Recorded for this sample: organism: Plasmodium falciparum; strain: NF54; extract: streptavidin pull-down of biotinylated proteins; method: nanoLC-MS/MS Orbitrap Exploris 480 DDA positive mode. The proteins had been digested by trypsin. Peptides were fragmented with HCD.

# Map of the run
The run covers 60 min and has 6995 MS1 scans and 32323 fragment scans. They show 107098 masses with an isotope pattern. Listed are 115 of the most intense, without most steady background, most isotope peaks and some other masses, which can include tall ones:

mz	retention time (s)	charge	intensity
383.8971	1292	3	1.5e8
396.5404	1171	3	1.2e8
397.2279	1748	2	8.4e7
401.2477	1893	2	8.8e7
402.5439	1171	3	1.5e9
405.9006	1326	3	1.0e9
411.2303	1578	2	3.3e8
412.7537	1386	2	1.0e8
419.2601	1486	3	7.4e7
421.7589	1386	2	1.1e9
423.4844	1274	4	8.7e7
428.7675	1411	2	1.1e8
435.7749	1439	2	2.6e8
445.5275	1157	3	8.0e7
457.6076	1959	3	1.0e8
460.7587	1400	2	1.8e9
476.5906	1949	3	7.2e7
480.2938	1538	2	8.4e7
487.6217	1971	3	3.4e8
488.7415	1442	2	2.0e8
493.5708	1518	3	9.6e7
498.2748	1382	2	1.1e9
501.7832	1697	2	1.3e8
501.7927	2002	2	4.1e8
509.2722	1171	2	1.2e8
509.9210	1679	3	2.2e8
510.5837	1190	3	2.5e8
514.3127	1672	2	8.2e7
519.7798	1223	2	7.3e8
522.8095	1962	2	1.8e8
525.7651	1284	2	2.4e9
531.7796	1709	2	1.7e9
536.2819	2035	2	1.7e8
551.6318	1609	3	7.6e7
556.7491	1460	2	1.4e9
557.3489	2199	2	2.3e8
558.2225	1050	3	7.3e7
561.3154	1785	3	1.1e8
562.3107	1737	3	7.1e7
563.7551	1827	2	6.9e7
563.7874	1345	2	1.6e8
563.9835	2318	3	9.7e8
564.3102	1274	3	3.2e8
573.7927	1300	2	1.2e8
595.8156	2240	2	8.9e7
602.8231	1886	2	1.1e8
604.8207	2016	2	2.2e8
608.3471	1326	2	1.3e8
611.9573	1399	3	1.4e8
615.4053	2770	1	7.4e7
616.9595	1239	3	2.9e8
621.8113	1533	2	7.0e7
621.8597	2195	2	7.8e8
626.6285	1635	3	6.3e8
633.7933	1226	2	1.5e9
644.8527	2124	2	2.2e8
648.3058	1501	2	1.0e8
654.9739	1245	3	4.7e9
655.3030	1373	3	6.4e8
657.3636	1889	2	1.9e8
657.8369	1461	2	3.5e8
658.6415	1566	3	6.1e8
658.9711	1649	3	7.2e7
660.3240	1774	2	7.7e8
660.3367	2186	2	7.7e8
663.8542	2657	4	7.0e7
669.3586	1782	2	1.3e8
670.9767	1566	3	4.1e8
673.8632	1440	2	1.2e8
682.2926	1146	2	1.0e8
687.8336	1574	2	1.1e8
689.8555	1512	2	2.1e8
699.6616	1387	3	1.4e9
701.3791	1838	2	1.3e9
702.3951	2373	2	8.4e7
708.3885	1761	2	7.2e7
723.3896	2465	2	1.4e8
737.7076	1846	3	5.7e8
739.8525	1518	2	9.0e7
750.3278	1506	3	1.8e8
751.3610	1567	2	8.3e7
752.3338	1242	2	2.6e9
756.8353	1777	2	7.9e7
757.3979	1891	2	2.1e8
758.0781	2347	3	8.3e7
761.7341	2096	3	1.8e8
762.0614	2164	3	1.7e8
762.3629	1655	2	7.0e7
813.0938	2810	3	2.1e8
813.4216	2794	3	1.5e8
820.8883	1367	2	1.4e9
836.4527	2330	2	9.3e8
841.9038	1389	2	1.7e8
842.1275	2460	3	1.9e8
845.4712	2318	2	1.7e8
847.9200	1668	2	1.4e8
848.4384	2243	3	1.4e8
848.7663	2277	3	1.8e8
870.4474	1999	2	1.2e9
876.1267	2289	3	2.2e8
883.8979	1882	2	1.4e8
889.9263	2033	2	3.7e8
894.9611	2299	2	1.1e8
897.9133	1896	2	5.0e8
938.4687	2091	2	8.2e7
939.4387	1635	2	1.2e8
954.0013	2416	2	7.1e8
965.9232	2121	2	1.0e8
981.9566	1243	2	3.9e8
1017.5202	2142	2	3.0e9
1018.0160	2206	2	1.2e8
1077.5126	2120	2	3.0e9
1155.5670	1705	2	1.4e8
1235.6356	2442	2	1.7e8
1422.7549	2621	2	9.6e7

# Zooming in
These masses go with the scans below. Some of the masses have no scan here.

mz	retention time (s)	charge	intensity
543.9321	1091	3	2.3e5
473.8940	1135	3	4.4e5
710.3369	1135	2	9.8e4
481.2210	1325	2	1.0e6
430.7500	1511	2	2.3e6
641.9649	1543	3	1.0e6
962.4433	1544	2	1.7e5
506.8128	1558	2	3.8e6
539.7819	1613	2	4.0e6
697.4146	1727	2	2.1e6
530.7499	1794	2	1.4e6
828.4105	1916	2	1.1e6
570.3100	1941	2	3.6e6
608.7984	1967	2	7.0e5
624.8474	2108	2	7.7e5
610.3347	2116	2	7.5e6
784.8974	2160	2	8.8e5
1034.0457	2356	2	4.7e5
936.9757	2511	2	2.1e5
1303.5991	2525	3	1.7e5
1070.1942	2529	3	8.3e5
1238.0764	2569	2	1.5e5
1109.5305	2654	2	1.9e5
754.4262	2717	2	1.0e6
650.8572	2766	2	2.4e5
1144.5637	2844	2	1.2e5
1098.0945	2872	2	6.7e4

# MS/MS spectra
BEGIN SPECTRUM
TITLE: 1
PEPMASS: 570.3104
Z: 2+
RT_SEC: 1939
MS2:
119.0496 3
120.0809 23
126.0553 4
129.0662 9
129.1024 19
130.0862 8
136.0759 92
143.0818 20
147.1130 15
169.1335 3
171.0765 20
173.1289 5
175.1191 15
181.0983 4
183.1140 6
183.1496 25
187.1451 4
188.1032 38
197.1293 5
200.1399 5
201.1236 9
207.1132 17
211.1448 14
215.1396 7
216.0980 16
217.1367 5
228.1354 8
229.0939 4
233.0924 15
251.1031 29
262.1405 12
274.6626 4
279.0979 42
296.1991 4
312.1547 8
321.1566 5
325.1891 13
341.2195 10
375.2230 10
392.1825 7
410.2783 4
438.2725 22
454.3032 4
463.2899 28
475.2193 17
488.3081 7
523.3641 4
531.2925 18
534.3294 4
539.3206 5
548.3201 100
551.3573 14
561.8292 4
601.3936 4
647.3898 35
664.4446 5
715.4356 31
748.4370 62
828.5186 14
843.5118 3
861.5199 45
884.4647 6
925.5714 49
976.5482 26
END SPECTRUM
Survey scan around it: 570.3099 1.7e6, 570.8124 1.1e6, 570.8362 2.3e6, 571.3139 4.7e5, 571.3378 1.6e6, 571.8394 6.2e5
Shortlist:
#1 YDLTVPLYR (secure)
Annotation: y4 (548.3201), Y immonium (136.0759), y6 (748.4370), y7 (861.5199), b2 (279.0979), y5 (647.3898), a2 (251.1031), y8 (976.5482), internal PL-CO (183.1496), y4-NH3 (531.2925), b4-H2O (475.2193), y1 (175.1191), internal PL (211.1448), internal TV (201.1236), internal LT (215.1396), b3 (392.1825), internal TV-H2O (183.1140), internal TV-CO (173.1289), y2-NH3 (321.1566), internal VP (197.1293), internal LT-CO (187.1451), y4++ (274.6626), internal VP-CO (169.1335), y7-H2O (843.5118)

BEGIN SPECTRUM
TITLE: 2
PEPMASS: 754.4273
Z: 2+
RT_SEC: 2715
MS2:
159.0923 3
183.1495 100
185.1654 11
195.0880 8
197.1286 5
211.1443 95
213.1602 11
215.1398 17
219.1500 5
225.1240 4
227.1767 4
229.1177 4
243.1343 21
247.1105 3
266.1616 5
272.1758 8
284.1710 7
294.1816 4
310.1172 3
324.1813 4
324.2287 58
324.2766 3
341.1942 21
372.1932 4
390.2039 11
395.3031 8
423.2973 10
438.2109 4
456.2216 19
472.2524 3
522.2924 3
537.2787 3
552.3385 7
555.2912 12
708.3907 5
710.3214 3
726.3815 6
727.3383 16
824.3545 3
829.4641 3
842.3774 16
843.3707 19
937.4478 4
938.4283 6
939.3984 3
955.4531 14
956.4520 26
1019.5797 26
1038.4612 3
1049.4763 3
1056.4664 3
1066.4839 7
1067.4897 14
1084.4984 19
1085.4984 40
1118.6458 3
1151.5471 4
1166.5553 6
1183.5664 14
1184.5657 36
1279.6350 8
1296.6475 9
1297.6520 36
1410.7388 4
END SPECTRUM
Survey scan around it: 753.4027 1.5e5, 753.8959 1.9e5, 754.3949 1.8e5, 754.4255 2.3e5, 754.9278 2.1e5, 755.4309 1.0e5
Shortlist:
#1 ELFVPTISVLDFK (probable)
Annotation: y9 (1019.5797), b2 (243.1343), a2 (215.1398), b3 (390.2039), y6 (708.3907), y2 (294.1816), b3-H2O (372.1932), b2-H2O (225.1240), y4 (522.2924), y10 (1118.6458)

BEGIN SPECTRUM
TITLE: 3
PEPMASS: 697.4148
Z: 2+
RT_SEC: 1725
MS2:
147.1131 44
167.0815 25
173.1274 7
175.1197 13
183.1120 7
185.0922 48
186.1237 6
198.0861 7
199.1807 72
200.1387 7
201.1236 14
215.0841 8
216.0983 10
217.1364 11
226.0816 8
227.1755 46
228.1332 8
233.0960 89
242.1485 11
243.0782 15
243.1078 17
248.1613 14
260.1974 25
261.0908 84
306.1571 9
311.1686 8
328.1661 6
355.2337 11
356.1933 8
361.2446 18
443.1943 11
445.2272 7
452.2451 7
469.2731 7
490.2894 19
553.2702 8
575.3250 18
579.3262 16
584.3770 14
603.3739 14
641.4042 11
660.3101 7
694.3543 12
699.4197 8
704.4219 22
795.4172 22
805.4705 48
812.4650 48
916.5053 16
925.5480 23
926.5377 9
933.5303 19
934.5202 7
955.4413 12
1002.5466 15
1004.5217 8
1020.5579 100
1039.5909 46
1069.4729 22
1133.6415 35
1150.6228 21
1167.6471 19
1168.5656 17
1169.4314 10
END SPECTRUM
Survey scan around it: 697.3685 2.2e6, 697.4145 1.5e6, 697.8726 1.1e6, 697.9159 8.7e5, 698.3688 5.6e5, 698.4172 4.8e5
Shortlist:
#1 ILQNLNGGPNIIK (secure)
Annotation: a2 (199.1807), y8 (812.4650), b2 (227.1755), y10 (1039.5909), y1 (147.1131), y2 (260.1974), y9 (925.5480), y11-NH3 (1150.6228), y11 (1167.6471), y5 (584.3770), b3 (355.2337), y6 (641.4042), internal LQN (356.1933), b10-NH3 (1004.5217), b4 (469.2731)
Probable second peptide in the scan: EMISQTTLELTK (2+), giving y2 (248.1613), b2 (261.0908), y3 (361.2446), y4 (490.2894), y5 (603.3739), y6 (704.4219), y7 (805.4705), y8 (933.5303), y9 (1020.5579), y10 (1133.6415)

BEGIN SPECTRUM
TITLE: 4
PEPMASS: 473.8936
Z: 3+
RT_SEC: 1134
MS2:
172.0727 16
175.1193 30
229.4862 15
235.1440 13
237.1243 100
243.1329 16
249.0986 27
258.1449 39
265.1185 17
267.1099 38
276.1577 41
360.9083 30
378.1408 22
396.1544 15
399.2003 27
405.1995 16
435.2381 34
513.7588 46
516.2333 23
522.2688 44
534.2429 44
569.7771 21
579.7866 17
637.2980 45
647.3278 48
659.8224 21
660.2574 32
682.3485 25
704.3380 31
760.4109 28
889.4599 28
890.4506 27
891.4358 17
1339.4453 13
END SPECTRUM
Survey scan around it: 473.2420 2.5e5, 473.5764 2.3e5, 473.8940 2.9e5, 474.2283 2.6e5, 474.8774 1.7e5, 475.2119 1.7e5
Shortlist:
#1 TYEHEIIEEEK (secure)
Annotation: a2 (237.1243), y5 (647.3278), y8++ (513.7588), y4 (534.2429), y2 (276.1577), y2-H2O (258.1449), internal EH (267.1099), b5 (660.2574), y6 (760.4109), y7 (889.4599), internal EH-H2O (249.0986), y4-H2O (516.2333), internal EHE-H2O (378.1408), y9-NH3++ (569.7771), y10++ (659.8224), b2 (265.1185), internal EI (243.1329), y3 (405.1995), internal EHE (396.1544)

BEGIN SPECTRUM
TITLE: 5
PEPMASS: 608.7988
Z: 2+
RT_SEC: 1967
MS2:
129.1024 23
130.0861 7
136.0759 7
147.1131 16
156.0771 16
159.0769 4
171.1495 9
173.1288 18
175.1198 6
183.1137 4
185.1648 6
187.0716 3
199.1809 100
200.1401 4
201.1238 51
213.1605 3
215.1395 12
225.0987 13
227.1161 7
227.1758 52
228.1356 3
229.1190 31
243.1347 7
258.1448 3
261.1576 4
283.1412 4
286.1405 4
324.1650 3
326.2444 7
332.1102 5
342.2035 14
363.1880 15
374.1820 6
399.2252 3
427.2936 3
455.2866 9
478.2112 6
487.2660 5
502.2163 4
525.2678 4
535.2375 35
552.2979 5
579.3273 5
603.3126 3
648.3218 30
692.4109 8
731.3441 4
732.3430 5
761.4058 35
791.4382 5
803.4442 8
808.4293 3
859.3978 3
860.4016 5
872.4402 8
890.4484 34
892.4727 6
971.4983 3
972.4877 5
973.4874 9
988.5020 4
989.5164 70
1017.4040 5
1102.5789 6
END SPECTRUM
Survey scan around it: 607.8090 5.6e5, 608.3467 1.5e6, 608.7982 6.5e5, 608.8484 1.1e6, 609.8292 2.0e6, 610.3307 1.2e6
Shortlist:
#1 DLTDDAVIFAH (uncertain)
Annotation: a2 (201.1238), b2 (229.1190), y1 (156.0771), y2 (227.1161), y3 (374.1820), y4 (487.2660)

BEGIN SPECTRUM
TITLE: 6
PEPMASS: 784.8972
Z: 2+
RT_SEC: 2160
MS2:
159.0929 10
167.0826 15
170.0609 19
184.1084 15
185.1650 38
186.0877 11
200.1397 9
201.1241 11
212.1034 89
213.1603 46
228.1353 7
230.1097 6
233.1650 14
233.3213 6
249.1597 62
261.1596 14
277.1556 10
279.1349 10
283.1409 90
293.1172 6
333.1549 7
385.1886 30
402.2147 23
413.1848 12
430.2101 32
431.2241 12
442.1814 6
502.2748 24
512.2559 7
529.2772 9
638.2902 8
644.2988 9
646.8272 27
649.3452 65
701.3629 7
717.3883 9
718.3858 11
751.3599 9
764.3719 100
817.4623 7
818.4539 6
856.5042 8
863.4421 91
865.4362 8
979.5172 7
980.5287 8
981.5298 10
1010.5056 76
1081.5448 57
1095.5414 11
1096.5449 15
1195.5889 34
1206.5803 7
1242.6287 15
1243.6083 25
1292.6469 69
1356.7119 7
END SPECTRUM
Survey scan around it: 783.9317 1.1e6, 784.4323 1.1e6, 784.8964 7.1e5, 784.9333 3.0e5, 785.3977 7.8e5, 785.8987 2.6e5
Shortlist:
#1 YIPNAFVDFAANAR (secure)
Annotation: y7 (764.3719), y8 (863.4421), internal PNA (283.1409), internal PN (212.1034), y9 (1010.5056), y12 (1292.6469), y6 (649.3452), a2 (249.1597), y10 (1081.5448), y11 (1195.5889), internal PNAF (430.2101), y12++ (646.8272), y5 (502.2748), internal PN-CO (184.1084), internal NA (186.0877), b2 (277.1556), internal PNAFV (529.2772), internal NAF (333.1549)

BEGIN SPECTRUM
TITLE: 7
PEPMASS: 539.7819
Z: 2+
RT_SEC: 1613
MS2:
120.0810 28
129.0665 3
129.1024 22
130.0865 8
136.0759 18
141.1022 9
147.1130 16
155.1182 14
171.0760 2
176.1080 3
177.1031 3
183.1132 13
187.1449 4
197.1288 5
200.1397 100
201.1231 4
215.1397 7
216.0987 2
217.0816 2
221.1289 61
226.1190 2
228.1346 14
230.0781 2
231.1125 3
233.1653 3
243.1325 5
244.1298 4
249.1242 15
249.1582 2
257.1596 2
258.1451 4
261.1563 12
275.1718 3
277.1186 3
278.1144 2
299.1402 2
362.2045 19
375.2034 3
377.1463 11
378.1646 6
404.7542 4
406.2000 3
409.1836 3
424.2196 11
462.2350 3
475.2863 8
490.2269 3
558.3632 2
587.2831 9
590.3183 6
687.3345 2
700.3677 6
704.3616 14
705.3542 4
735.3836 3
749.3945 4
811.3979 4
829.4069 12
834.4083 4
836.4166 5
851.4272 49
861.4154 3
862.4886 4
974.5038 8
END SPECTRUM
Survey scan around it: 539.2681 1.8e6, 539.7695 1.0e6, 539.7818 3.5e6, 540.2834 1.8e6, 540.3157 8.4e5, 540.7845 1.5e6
Shortlist:
#1 NIFNDISQK (secure)
Annotation: a2 (200.1397), y7 (851.4272), F immonium (120.0810), y1-H2O (129.1024), y3 (362.2045), y1 (147.1130), y6 (704.3616), b2 (228.1346), internal IS-H2O (183.1132), internal FND (377.1463), y4 (475.2863), y1-NH3 (130.0865), y5 (590.3183), internal IS (201.1231), y2-NH3 (258.1451), y7-NH3 (834.4083), y2 (275.1718), b3 (375.2034), internal IFND (490.2269), y6-NH3 (687.3345), internal ND (230.0781), y2-H2O (257.1596), internal SQ (216.0987)
Probable second peptide in the scan: TFELYYNK (2+), giving b2 (249.1242), y2 (261.1563), b3 (378.1646), y3 (424.2196), y4 (587.2831), y5 (700.3677), y6 (829.4069)

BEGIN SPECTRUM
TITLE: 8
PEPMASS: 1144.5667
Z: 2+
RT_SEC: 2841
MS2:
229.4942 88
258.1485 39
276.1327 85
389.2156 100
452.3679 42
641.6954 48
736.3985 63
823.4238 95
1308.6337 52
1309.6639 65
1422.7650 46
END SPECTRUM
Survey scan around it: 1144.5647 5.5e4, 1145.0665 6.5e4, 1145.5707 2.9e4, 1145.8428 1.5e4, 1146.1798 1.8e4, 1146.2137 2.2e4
Shortlist:
#1 AFGVSEEFIENEISSFIANGK (probable)
Annotation: y4 (389.2156), y8 (823.4238), b3 (276.1327), y7 (736.3985), y12 (1308.6337)

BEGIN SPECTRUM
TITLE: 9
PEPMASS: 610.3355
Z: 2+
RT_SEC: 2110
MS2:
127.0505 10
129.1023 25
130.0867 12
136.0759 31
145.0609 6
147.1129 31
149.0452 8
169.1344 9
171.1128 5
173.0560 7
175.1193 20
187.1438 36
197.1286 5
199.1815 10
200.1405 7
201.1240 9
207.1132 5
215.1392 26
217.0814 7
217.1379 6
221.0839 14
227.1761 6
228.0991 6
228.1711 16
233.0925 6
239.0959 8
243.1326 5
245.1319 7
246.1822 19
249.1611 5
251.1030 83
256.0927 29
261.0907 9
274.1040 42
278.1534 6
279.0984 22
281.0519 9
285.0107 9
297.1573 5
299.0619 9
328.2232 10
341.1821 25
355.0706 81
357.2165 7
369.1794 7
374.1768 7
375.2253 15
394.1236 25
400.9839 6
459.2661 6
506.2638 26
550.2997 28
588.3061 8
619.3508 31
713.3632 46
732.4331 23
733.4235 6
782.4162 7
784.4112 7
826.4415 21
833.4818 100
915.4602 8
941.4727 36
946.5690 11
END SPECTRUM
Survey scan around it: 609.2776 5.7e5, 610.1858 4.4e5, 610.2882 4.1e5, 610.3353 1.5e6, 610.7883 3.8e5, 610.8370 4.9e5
Shortlist:
#1 GDTITLIMEVK (secure)
Annotation: y7 (833.4818), b3 (274.1040), y5 (619.3508), y1 (147.1129), b3-H2O (256.0927), y4 (506.2638), y1-H2O (129.1023), y6 (732.4331), y2 (246.1822), y2-H2O (228.1711), y3 (375.2253), y1-NH3 (130.0867), y8 (946.5690), internal ITL (328.2232), internal IME (374.1768), y3-H2O (357.2165), b2 (173.0560), b4-H2O (369.1794), a2 (145.0609), internal TLIM (459.2661)
Probable second peptide in the scan: DYDLYFLDR (2+), giving y1 (175.1193), b2 (279.0984), b3 (394.1236), y4 (550.2997), y5 (713.3632), y7 (941.4727)

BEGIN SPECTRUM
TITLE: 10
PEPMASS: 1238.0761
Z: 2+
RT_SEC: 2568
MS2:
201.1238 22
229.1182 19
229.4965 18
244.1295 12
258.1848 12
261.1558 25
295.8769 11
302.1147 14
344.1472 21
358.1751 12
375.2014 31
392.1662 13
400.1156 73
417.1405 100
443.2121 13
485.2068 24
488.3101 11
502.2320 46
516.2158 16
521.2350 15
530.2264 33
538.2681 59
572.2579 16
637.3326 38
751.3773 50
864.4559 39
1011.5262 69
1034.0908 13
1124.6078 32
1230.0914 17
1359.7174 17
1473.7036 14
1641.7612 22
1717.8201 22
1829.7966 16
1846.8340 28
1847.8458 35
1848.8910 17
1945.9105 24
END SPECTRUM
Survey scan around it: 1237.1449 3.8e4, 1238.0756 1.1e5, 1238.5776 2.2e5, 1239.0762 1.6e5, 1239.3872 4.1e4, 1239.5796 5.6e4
Shortlist:
#1 WDDIVEEDDSFIFLNVYNNK (secure)
Annotation: b3 (417.1405), y8 (1011.5262), y4 (538.2681), y6 (751.3773), a4 (502.2320), y7 (864.4559), y5 (637.3326), y15 13C (1847.8458), b4 (530.2264), y9 (1124.6078), y3 (375.2014), y15 (1846.8340), y2 (261.1558), y16 (1945.9105), internal DI-CO (201.1238), y14 (1717.8201), internal DDI (344.1472), internal DI (229.1182), y15-NH3 (1829.7966), y4-NH3 (521.2350), b2 (302.1147), internal DDIV (443.2121), y3-NH3 (358.1751), y2-NH3 (244.1295)

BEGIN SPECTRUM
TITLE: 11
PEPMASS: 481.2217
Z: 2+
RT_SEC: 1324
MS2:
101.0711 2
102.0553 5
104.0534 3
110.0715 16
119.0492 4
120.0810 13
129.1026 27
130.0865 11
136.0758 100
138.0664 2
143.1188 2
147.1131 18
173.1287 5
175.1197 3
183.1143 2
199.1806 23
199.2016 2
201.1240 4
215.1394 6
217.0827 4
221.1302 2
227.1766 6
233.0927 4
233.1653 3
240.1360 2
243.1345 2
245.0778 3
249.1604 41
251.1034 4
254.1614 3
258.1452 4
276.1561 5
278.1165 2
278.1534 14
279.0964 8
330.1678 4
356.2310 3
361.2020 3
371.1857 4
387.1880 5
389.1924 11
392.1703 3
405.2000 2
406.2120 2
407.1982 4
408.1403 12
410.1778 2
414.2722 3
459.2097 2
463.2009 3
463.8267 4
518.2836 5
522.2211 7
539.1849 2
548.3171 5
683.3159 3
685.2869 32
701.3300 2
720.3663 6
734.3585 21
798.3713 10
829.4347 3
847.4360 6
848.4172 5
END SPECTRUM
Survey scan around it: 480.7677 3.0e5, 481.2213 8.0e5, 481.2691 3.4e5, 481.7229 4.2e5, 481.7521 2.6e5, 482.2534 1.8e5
Shortlist:
#1 YIYDEMK (secure)
Annotation: Y immonium (136.0758), a2 (249.1604), y5 (685.2869), y1-H2O (129.1026), y1 (147.1131), y2 (278.1534), internal YDE (408.1403), y1-NH3 (130.0865), y6 (798.3713), internal YD (279.0964), y4 (522.2211), E immonium (102.0553), y3 (407.1982), internal DE-CO (217.0827), internal YD-CO (251.1034), M immonium (104.0534), internal DE (245.0778), internal YDEM (539.1849)

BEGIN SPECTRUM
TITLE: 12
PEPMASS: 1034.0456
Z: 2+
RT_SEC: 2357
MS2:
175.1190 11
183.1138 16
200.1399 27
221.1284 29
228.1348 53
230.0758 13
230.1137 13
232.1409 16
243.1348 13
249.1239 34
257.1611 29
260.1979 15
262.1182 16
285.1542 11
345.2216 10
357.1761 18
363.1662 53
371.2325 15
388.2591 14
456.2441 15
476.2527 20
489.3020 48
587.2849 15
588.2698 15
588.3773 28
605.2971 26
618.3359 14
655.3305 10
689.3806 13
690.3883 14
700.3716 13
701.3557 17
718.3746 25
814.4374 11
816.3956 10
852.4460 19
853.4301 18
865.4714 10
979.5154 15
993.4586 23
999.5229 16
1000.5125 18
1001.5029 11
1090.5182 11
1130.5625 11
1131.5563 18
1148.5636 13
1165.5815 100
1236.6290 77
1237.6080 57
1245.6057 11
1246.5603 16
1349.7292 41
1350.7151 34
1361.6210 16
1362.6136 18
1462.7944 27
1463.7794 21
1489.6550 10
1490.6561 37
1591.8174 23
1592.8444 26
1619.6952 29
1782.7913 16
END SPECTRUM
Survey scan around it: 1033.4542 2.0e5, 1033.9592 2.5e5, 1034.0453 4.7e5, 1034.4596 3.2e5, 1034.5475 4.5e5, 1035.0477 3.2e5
Shortlist:
#1 TFNIELLAGENNYVTQLK (secure)
Annotation: y10 (1165.5815), y11 (1236.6290), b3 (363.1662), internal NI (228.1348), y4 (489.3020), y12 (1349.7292), b2 (249.1239), a2 (221.1284), y5 (588.3773), internal NI-CO (200.1399), y13 (1462.7944), b5 (605.2971), b6 (718.3746), y14 (1591.8174), b4 (476.2527), internal NIE (357.1761), b6-NH3 (701.3557), internal FN (262.1182), y3-NH3 (371.2325), y2 (260.1979), b5-NH3 (588.2698), y8 (979.5154), b5-H2O (587.2849), a6 (690.3883), y3 (388.2591), b6-H2O (700.3716), internal TQ (230.1137), y10-NH3 (1148.5636), internal IE (243.1348), b7-NH3 (814.4374), y7 (865.4714)

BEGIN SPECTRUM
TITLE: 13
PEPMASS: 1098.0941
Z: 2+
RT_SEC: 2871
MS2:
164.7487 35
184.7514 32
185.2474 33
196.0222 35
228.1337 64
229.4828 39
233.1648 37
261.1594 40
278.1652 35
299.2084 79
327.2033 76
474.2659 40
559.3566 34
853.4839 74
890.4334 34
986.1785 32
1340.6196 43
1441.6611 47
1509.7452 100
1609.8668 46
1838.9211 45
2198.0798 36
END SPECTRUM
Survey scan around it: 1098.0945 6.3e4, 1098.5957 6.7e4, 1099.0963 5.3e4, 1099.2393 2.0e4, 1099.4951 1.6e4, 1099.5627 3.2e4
Shortlist:
#1 IGGVLFVEGNENLGIFEFIK (uncertain)
Annotation: y13 (1509.7452), a4 (299.2084), b4 (327.2033), y7 (853.4839), b3 (228.1337)

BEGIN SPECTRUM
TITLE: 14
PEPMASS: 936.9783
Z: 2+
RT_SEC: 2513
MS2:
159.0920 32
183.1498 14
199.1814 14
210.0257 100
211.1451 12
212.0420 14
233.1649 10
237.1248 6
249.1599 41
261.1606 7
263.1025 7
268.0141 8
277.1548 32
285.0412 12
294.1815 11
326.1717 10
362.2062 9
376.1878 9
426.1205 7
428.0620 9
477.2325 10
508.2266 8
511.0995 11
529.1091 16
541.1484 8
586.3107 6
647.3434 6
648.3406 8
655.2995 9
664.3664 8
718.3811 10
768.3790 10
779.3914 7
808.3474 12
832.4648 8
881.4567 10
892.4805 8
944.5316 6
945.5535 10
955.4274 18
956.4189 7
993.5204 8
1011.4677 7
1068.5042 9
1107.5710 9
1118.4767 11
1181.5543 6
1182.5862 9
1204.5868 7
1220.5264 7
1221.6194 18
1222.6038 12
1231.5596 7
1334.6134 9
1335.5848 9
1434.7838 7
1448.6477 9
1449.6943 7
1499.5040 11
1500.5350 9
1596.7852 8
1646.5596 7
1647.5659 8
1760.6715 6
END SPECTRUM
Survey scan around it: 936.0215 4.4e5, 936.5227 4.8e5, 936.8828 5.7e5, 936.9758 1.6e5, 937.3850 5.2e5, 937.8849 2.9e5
Shortlist:
#1 YLFDINNTLDEQIFK (secure)
Annotation: a2 (249.1599), b2 (277.1548), y10 (1221.6194), y2 (294.1815), b12-H2O (1448.6477), internal LFD (376.1878), y9 (1107.5710), y5 (664.3664), y13 (1596.7852), y8 (993.5204), y7 (892.4805), y10-NH3 (1204.5868), y6 (779.3914), y5-NH3 (647.3434)

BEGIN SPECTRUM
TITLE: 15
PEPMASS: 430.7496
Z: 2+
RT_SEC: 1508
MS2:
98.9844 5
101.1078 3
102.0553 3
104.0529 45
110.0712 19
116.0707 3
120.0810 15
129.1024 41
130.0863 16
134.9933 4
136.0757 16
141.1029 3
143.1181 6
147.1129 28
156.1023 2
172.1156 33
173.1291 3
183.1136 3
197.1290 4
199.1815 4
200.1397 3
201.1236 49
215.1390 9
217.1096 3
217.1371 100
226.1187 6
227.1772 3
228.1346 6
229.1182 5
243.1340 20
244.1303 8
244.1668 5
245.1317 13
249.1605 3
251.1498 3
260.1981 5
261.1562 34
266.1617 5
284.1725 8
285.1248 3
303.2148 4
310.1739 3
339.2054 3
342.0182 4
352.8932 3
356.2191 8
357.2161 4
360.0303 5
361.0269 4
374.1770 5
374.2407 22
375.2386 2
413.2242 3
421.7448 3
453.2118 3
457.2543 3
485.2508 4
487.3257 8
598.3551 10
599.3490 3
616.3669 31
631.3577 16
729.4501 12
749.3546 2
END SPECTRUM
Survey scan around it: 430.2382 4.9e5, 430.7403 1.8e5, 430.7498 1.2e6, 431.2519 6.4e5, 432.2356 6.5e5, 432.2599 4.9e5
Shortlist:
#1 MIEIINK (uncertain)
#2 MIELLNK (uncertain)
I/L variants: identical fragment masses.
Annotation, assuming the first: a2 (217.1371), M immonium (104.0529), y1-H2O (129.1024), y2 (261.1562), y5 (616.3669), y1 (147.1129), y3 (374.2407), internal IE (243.1340), y1-NH3 (130.0863), b2 (245.1317), y6 (729.4501), y5-H2O (598.3551), internal IE-CO (215.1390), y6-H2O++ (356.2191), y4 (487.3257), y2-NH3 (244.1303), internal IN (228.1346), y4++ (244.1668), b3 (374.1770), internal II-CO (199.1815), y3-NH3 (357.2161), E immonium (102.0553), y5-NH3 (599.3490), K immonium (101.1078), precursor-H2O++ (421.7448), internal IN-CO (200.1397), internal II (227.1772)

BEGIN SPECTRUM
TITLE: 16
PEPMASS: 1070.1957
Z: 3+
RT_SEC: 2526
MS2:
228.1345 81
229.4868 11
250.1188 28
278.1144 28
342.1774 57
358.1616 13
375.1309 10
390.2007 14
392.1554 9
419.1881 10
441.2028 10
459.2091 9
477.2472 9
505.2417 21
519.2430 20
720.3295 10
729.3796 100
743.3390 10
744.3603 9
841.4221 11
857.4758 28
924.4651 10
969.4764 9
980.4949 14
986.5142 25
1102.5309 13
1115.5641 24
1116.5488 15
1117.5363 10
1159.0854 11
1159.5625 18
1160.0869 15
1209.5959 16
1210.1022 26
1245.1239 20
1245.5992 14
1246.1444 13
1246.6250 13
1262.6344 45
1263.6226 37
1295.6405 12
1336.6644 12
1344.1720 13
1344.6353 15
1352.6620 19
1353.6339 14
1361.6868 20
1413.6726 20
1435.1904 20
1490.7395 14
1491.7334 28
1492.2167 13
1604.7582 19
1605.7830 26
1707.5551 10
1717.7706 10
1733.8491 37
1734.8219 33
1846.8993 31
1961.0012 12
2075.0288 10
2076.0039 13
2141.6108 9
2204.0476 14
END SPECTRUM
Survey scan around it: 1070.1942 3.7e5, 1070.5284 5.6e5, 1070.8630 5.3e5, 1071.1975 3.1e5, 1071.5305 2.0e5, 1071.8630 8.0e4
Shortlist:
#1 NINYNTATLEDIIENEVFEEKPIENEK (secure)
Annotation: y6 (729.3796), b2 (228.1345), b3 (342.1774), y10 (1262.6344), y14 (1733.8491), y15 (1846.8993), y7 (857.4758), internal NY-CO (250.1188), internal NY (278.1144), y20++ 13C (1210.1022), y8 (986.5142), y9 (1115.5641), b4 (505.2417), y11 (1361.6868), y4 (519.2430), y21++ (1245.1239), y23++ (1352.6620), b14 (1604.7582), y20++ (1209.5959), b12-H2O (1344.6353), b10-H2O (1116.5488), y3 (390.2007), y16++ (980.4949), y18 (2204.0476), y12 (1490.7395), y10-NH3 (1245.5992), y23-NH3++ (1344.1720), y18++ (1102.5309), b18-H2O (2076.0039), internal LED (358.1616), y22++ (1295.6405), b23-H2O++ (1336.6644), y19++ (1159.0854), y17 (2075.0288), b6 (720.3295), b10-NH3 (1117.5363), internal TLED (459.2091), a4 (477.2472), internal NYN (392.1554), y8-NH3 (969.4764)

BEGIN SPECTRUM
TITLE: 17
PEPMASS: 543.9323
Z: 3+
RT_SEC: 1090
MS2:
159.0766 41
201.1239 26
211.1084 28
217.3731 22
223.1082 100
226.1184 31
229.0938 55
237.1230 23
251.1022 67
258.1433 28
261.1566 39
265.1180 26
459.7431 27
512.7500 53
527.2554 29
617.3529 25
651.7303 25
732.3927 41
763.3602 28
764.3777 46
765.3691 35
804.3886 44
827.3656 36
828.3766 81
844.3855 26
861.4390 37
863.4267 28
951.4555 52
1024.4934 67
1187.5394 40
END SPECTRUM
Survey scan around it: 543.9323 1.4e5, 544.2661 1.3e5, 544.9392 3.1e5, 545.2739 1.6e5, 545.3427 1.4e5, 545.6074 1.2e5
Shortlist:
#1 INNTYYEDDKINK (secure)
Annotation: y8 (1024.4934), y8++ (512.7500), y6 (732.3927), y9 (1187.5394), y2 (261.1566), y7 (861.4390), b2-NH3 (211.1084), y5 (617.3529)

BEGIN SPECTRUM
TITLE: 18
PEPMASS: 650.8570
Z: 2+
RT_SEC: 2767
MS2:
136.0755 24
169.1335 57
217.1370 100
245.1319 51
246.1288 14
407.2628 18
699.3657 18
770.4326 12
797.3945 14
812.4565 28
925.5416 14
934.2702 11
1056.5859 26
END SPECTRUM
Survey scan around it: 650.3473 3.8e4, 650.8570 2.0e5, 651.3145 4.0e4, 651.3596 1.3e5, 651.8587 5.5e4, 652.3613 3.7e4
Shortlist:
#1 IMMILYEFIK (secure)
Annotation: a2 (217.1370), b2 (245.1319), y6 (812.4565), y8 (1056.5859), Y immonium (136.0755), y3 (407.2628), y5 (699.3657), y7 (925.5416)

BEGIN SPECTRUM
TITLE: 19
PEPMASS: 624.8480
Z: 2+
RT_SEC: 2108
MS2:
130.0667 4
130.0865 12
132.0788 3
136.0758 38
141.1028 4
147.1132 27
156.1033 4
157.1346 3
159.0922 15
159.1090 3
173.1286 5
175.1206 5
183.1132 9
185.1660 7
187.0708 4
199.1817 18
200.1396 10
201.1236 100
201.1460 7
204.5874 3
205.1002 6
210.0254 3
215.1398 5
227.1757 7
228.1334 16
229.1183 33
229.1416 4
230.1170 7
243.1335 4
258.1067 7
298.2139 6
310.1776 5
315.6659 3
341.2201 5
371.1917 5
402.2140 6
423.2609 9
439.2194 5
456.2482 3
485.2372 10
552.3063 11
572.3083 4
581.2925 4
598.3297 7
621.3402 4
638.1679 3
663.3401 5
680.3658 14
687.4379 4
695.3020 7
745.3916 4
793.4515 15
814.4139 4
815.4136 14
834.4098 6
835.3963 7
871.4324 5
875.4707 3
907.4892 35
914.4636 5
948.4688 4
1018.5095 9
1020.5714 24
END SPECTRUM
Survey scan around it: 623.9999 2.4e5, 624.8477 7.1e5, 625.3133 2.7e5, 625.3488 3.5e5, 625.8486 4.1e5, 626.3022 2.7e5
Shortlist:
#1 DIINIQELYK (secure)
Annotation: a2 (201.1236), Y immonium (136.0758), y7 (907.4892), b2 (229.1183), y1 (147.1132), y8 (1020.5714), internal II-CO (199.1817), internal IN (228.1334), y6 (793.4515), y5 (680.3658), y1-NH3 (130.0865), y4 (552.3063), internal IN-CO (200.1396), internal NIQE (485.2372), y3 (423.2609), internal II (227.1757), internal IQE (371.1917), internal EL-CO (215.1398), y5-NH3 (663.3401), b4-NH3 (439.2194), internal IIN (341.2201), y2 (310.1776), internal EL (243.1335), b4 (456.2482)

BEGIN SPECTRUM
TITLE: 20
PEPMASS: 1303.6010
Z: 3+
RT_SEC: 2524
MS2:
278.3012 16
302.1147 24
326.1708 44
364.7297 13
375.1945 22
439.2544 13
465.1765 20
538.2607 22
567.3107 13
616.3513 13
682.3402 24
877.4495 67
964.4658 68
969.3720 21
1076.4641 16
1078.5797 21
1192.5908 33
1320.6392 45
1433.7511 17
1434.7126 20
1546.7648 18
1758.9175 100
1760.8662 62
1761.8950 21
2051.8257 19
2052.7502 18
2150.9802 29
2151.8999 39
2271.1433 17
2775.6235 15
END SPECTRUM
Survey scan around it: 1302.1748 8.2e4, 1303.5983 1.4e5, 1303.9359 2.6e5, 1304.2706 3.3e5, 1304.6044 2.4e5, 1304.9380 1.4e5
Shortlist:
#1 WDYLAMDESHFQNDNANVPDLIQDISPELYNNK (probable)
Annotation: y15 (1758.9175), y8 (964.4658), y7 (877.4495), y11 (1320.6392), y5++ (326.1708), y10 (1192.5908), internal PDLIQD (682.3402), b2 (302.1147), y3 (375.1945), y4 (538.2607), b3 (465.1765), b17 (2051.8257), y12 (1433.7511), internal PDLIQ (567.3107), internal PDLI (439.2544)

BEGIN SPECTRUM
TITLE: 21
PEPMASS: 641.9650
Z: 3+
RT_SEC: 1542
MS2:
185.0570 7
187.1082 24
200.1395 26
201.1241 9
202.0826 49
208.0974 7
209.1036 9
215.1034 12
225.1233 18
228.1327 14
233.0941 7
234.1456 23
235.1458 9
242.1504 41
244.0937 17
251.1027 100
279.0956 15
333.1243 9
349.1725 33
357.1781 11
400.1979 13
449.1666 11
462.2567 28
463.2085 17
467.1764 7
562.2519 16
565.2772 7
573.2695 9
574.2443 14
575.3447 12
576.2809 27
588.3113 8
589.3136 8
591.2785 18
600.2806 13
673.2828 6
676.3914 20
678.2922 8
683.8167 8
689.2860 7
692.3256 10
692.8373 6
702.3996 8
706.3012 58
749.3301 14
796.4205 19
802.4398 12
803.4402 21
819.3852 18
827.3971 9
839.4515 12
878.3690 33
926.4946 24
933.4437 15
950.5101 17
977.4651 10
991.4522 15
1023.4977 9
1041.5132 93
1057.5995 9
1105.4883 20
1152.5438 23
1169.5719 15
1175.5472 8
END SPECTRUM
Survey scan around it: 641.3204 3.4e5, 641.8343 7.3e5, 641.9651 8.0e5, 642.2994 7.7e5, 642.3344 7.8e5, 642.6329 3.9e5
Shortlist:
#1 DYYVHAEINIDQNDSK (secure)
Annotation: a2 (251.1027), y6 (706.3012), y3 (349.1725), b7 (878.3690), y2 (234.1456), b9 (1105.4883), y7 (819.3852), y5 (591.2785), y4 (463.2085), b8 (991.4522), b2 (279.0956), y8 (933.4437), y5-NH3 (574.2443), b6 (749.3301), internal YVH (400.1979), internal EIN (357.1781), y12++ (692.3256), y5-H2O (573.2695), b5 (678.2922), y12-NH3++ (683.8167), y10 (1175.5472), y6-NH3 (689.2860)

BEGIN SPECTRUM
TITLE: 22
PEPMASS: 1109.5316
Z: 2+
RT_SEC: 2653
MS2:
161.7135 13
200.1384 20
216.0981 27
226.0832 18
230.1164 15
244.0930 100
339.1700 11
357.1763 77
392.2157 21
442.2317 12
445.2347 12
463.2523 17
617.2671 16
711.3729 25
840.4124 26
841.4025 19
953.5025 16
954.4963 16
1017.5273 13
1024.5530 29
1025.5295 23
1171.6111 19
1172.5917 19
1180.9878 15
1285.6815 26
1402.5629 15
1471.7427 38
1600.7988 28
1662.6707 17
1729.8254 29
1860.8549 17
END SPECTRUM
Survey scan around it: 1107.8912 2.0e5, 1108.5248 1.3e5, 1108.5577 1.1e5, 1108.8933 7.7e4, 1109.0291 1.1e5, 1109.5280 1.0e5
Shortlist:
#1 NEIMEEGELFAIETFASTGK selected as M+2 (probable)
Annotation: b2 (244.0930), b3 (357.1763), a2 (216.0981), y8 (840.4124), y7 (711.3729), y4 (392.2157), y11 (1171.6111), b2-H2O (226.0832), y5 (463.2523), y9 (953.5025), b5 (617.2671), y5-H2O (445.2347), b3-H2O (339.1700)

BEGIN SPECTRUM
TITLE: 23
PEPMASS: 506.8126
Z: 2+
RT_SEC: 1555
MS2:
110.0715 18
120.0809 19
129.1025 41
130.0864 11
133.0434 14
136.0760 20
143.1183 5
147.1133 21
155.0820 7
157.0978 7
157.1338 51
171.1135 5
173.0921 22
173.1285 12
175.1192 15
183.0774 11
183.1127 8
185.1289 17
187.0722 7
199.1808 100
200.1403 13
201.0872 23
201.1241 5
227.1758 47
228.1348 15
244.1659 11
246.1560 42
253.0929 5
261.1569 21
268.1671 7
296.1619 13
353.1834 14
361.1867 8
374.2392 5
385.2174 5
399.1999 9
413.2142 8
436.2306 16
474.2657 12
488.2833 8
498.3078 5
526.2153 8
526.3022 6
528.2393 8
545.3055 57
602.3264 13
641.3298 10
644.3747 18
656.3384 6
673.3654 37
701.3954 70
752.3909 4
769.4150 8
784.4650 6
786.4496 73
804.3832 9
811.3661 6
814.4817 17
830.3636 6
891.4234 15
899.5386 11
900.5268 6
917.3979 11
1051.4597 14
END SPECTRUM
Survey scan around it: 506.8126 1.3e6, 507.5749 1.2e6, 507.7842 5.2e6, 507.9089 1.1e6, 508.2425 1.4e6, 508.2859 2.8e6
Shortlist:
#1 LLLANNLNK (secure)
Annotation: a2 (199.1808), y7 (786.4496), b2 (227.1758), y1-H2O (129.1025), y6 (673.3654), y2 (261.1569), y1 (147.1133), y5 (602.3264), y1-NH3 (130.0864), y8 (899.5386), internal LANN (413.2142), y4 (488.2833), y6-NH3 (656.3384), y3 (374.2392), y7-NH3++ (385.2174)

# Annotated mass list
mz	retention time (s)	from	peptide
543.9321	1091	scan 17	INNTYYEDDKINK
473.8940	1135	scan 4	TYEHEIIEEEK
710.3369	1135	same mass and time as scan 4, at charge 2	TYEHEIIEEEK
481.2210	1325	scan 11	YIYDEMK
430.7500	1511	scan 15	MIEIINK (I or L uncertain)
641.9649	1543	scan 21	DYYVHAEINIDQNDSK
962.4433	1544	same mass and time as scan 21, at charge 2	DYYVHAEINIDQNDSK
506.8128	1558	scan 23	LLLANNLNK
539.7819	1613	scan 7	NIFNDISQK
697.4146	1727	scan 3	ILQNLNGGPNIIK
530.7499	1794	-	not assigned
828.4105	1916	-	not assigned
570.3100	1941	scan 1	YDLTVPLYR
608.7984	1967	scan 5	DLTDDAVIFAH (uncertain)
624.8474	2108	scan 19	DIINIQELYK
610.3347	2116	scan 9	GDTITLIMEVK
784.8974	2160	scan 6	YIPNAFVDFAANAR
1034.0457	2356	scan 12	TFNIELLAGENNYVTQLK
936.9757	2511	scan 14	YLFDINNTLDEQIFK
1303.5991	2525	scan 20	WDYLAMDESHFQNDNANVPDLIQDISPELYNNK
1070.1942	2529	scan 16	NINYNTATLEDIIENEVFEEKPIENEK
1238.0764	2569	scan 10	WDDIVEEDDSFIFLNVYNNK
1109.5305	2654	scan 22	NEIMEEGELFAIETFASTGK selected as M+2
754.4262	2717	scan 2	ELFVPTISVLDFK
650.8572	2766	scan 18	IMMILYEFIK
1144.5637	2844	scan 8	AFGVSEEFIENEISSFIANGK
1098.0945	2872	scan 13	IGGVLFVEGNENLGIFEFIK (uncertain)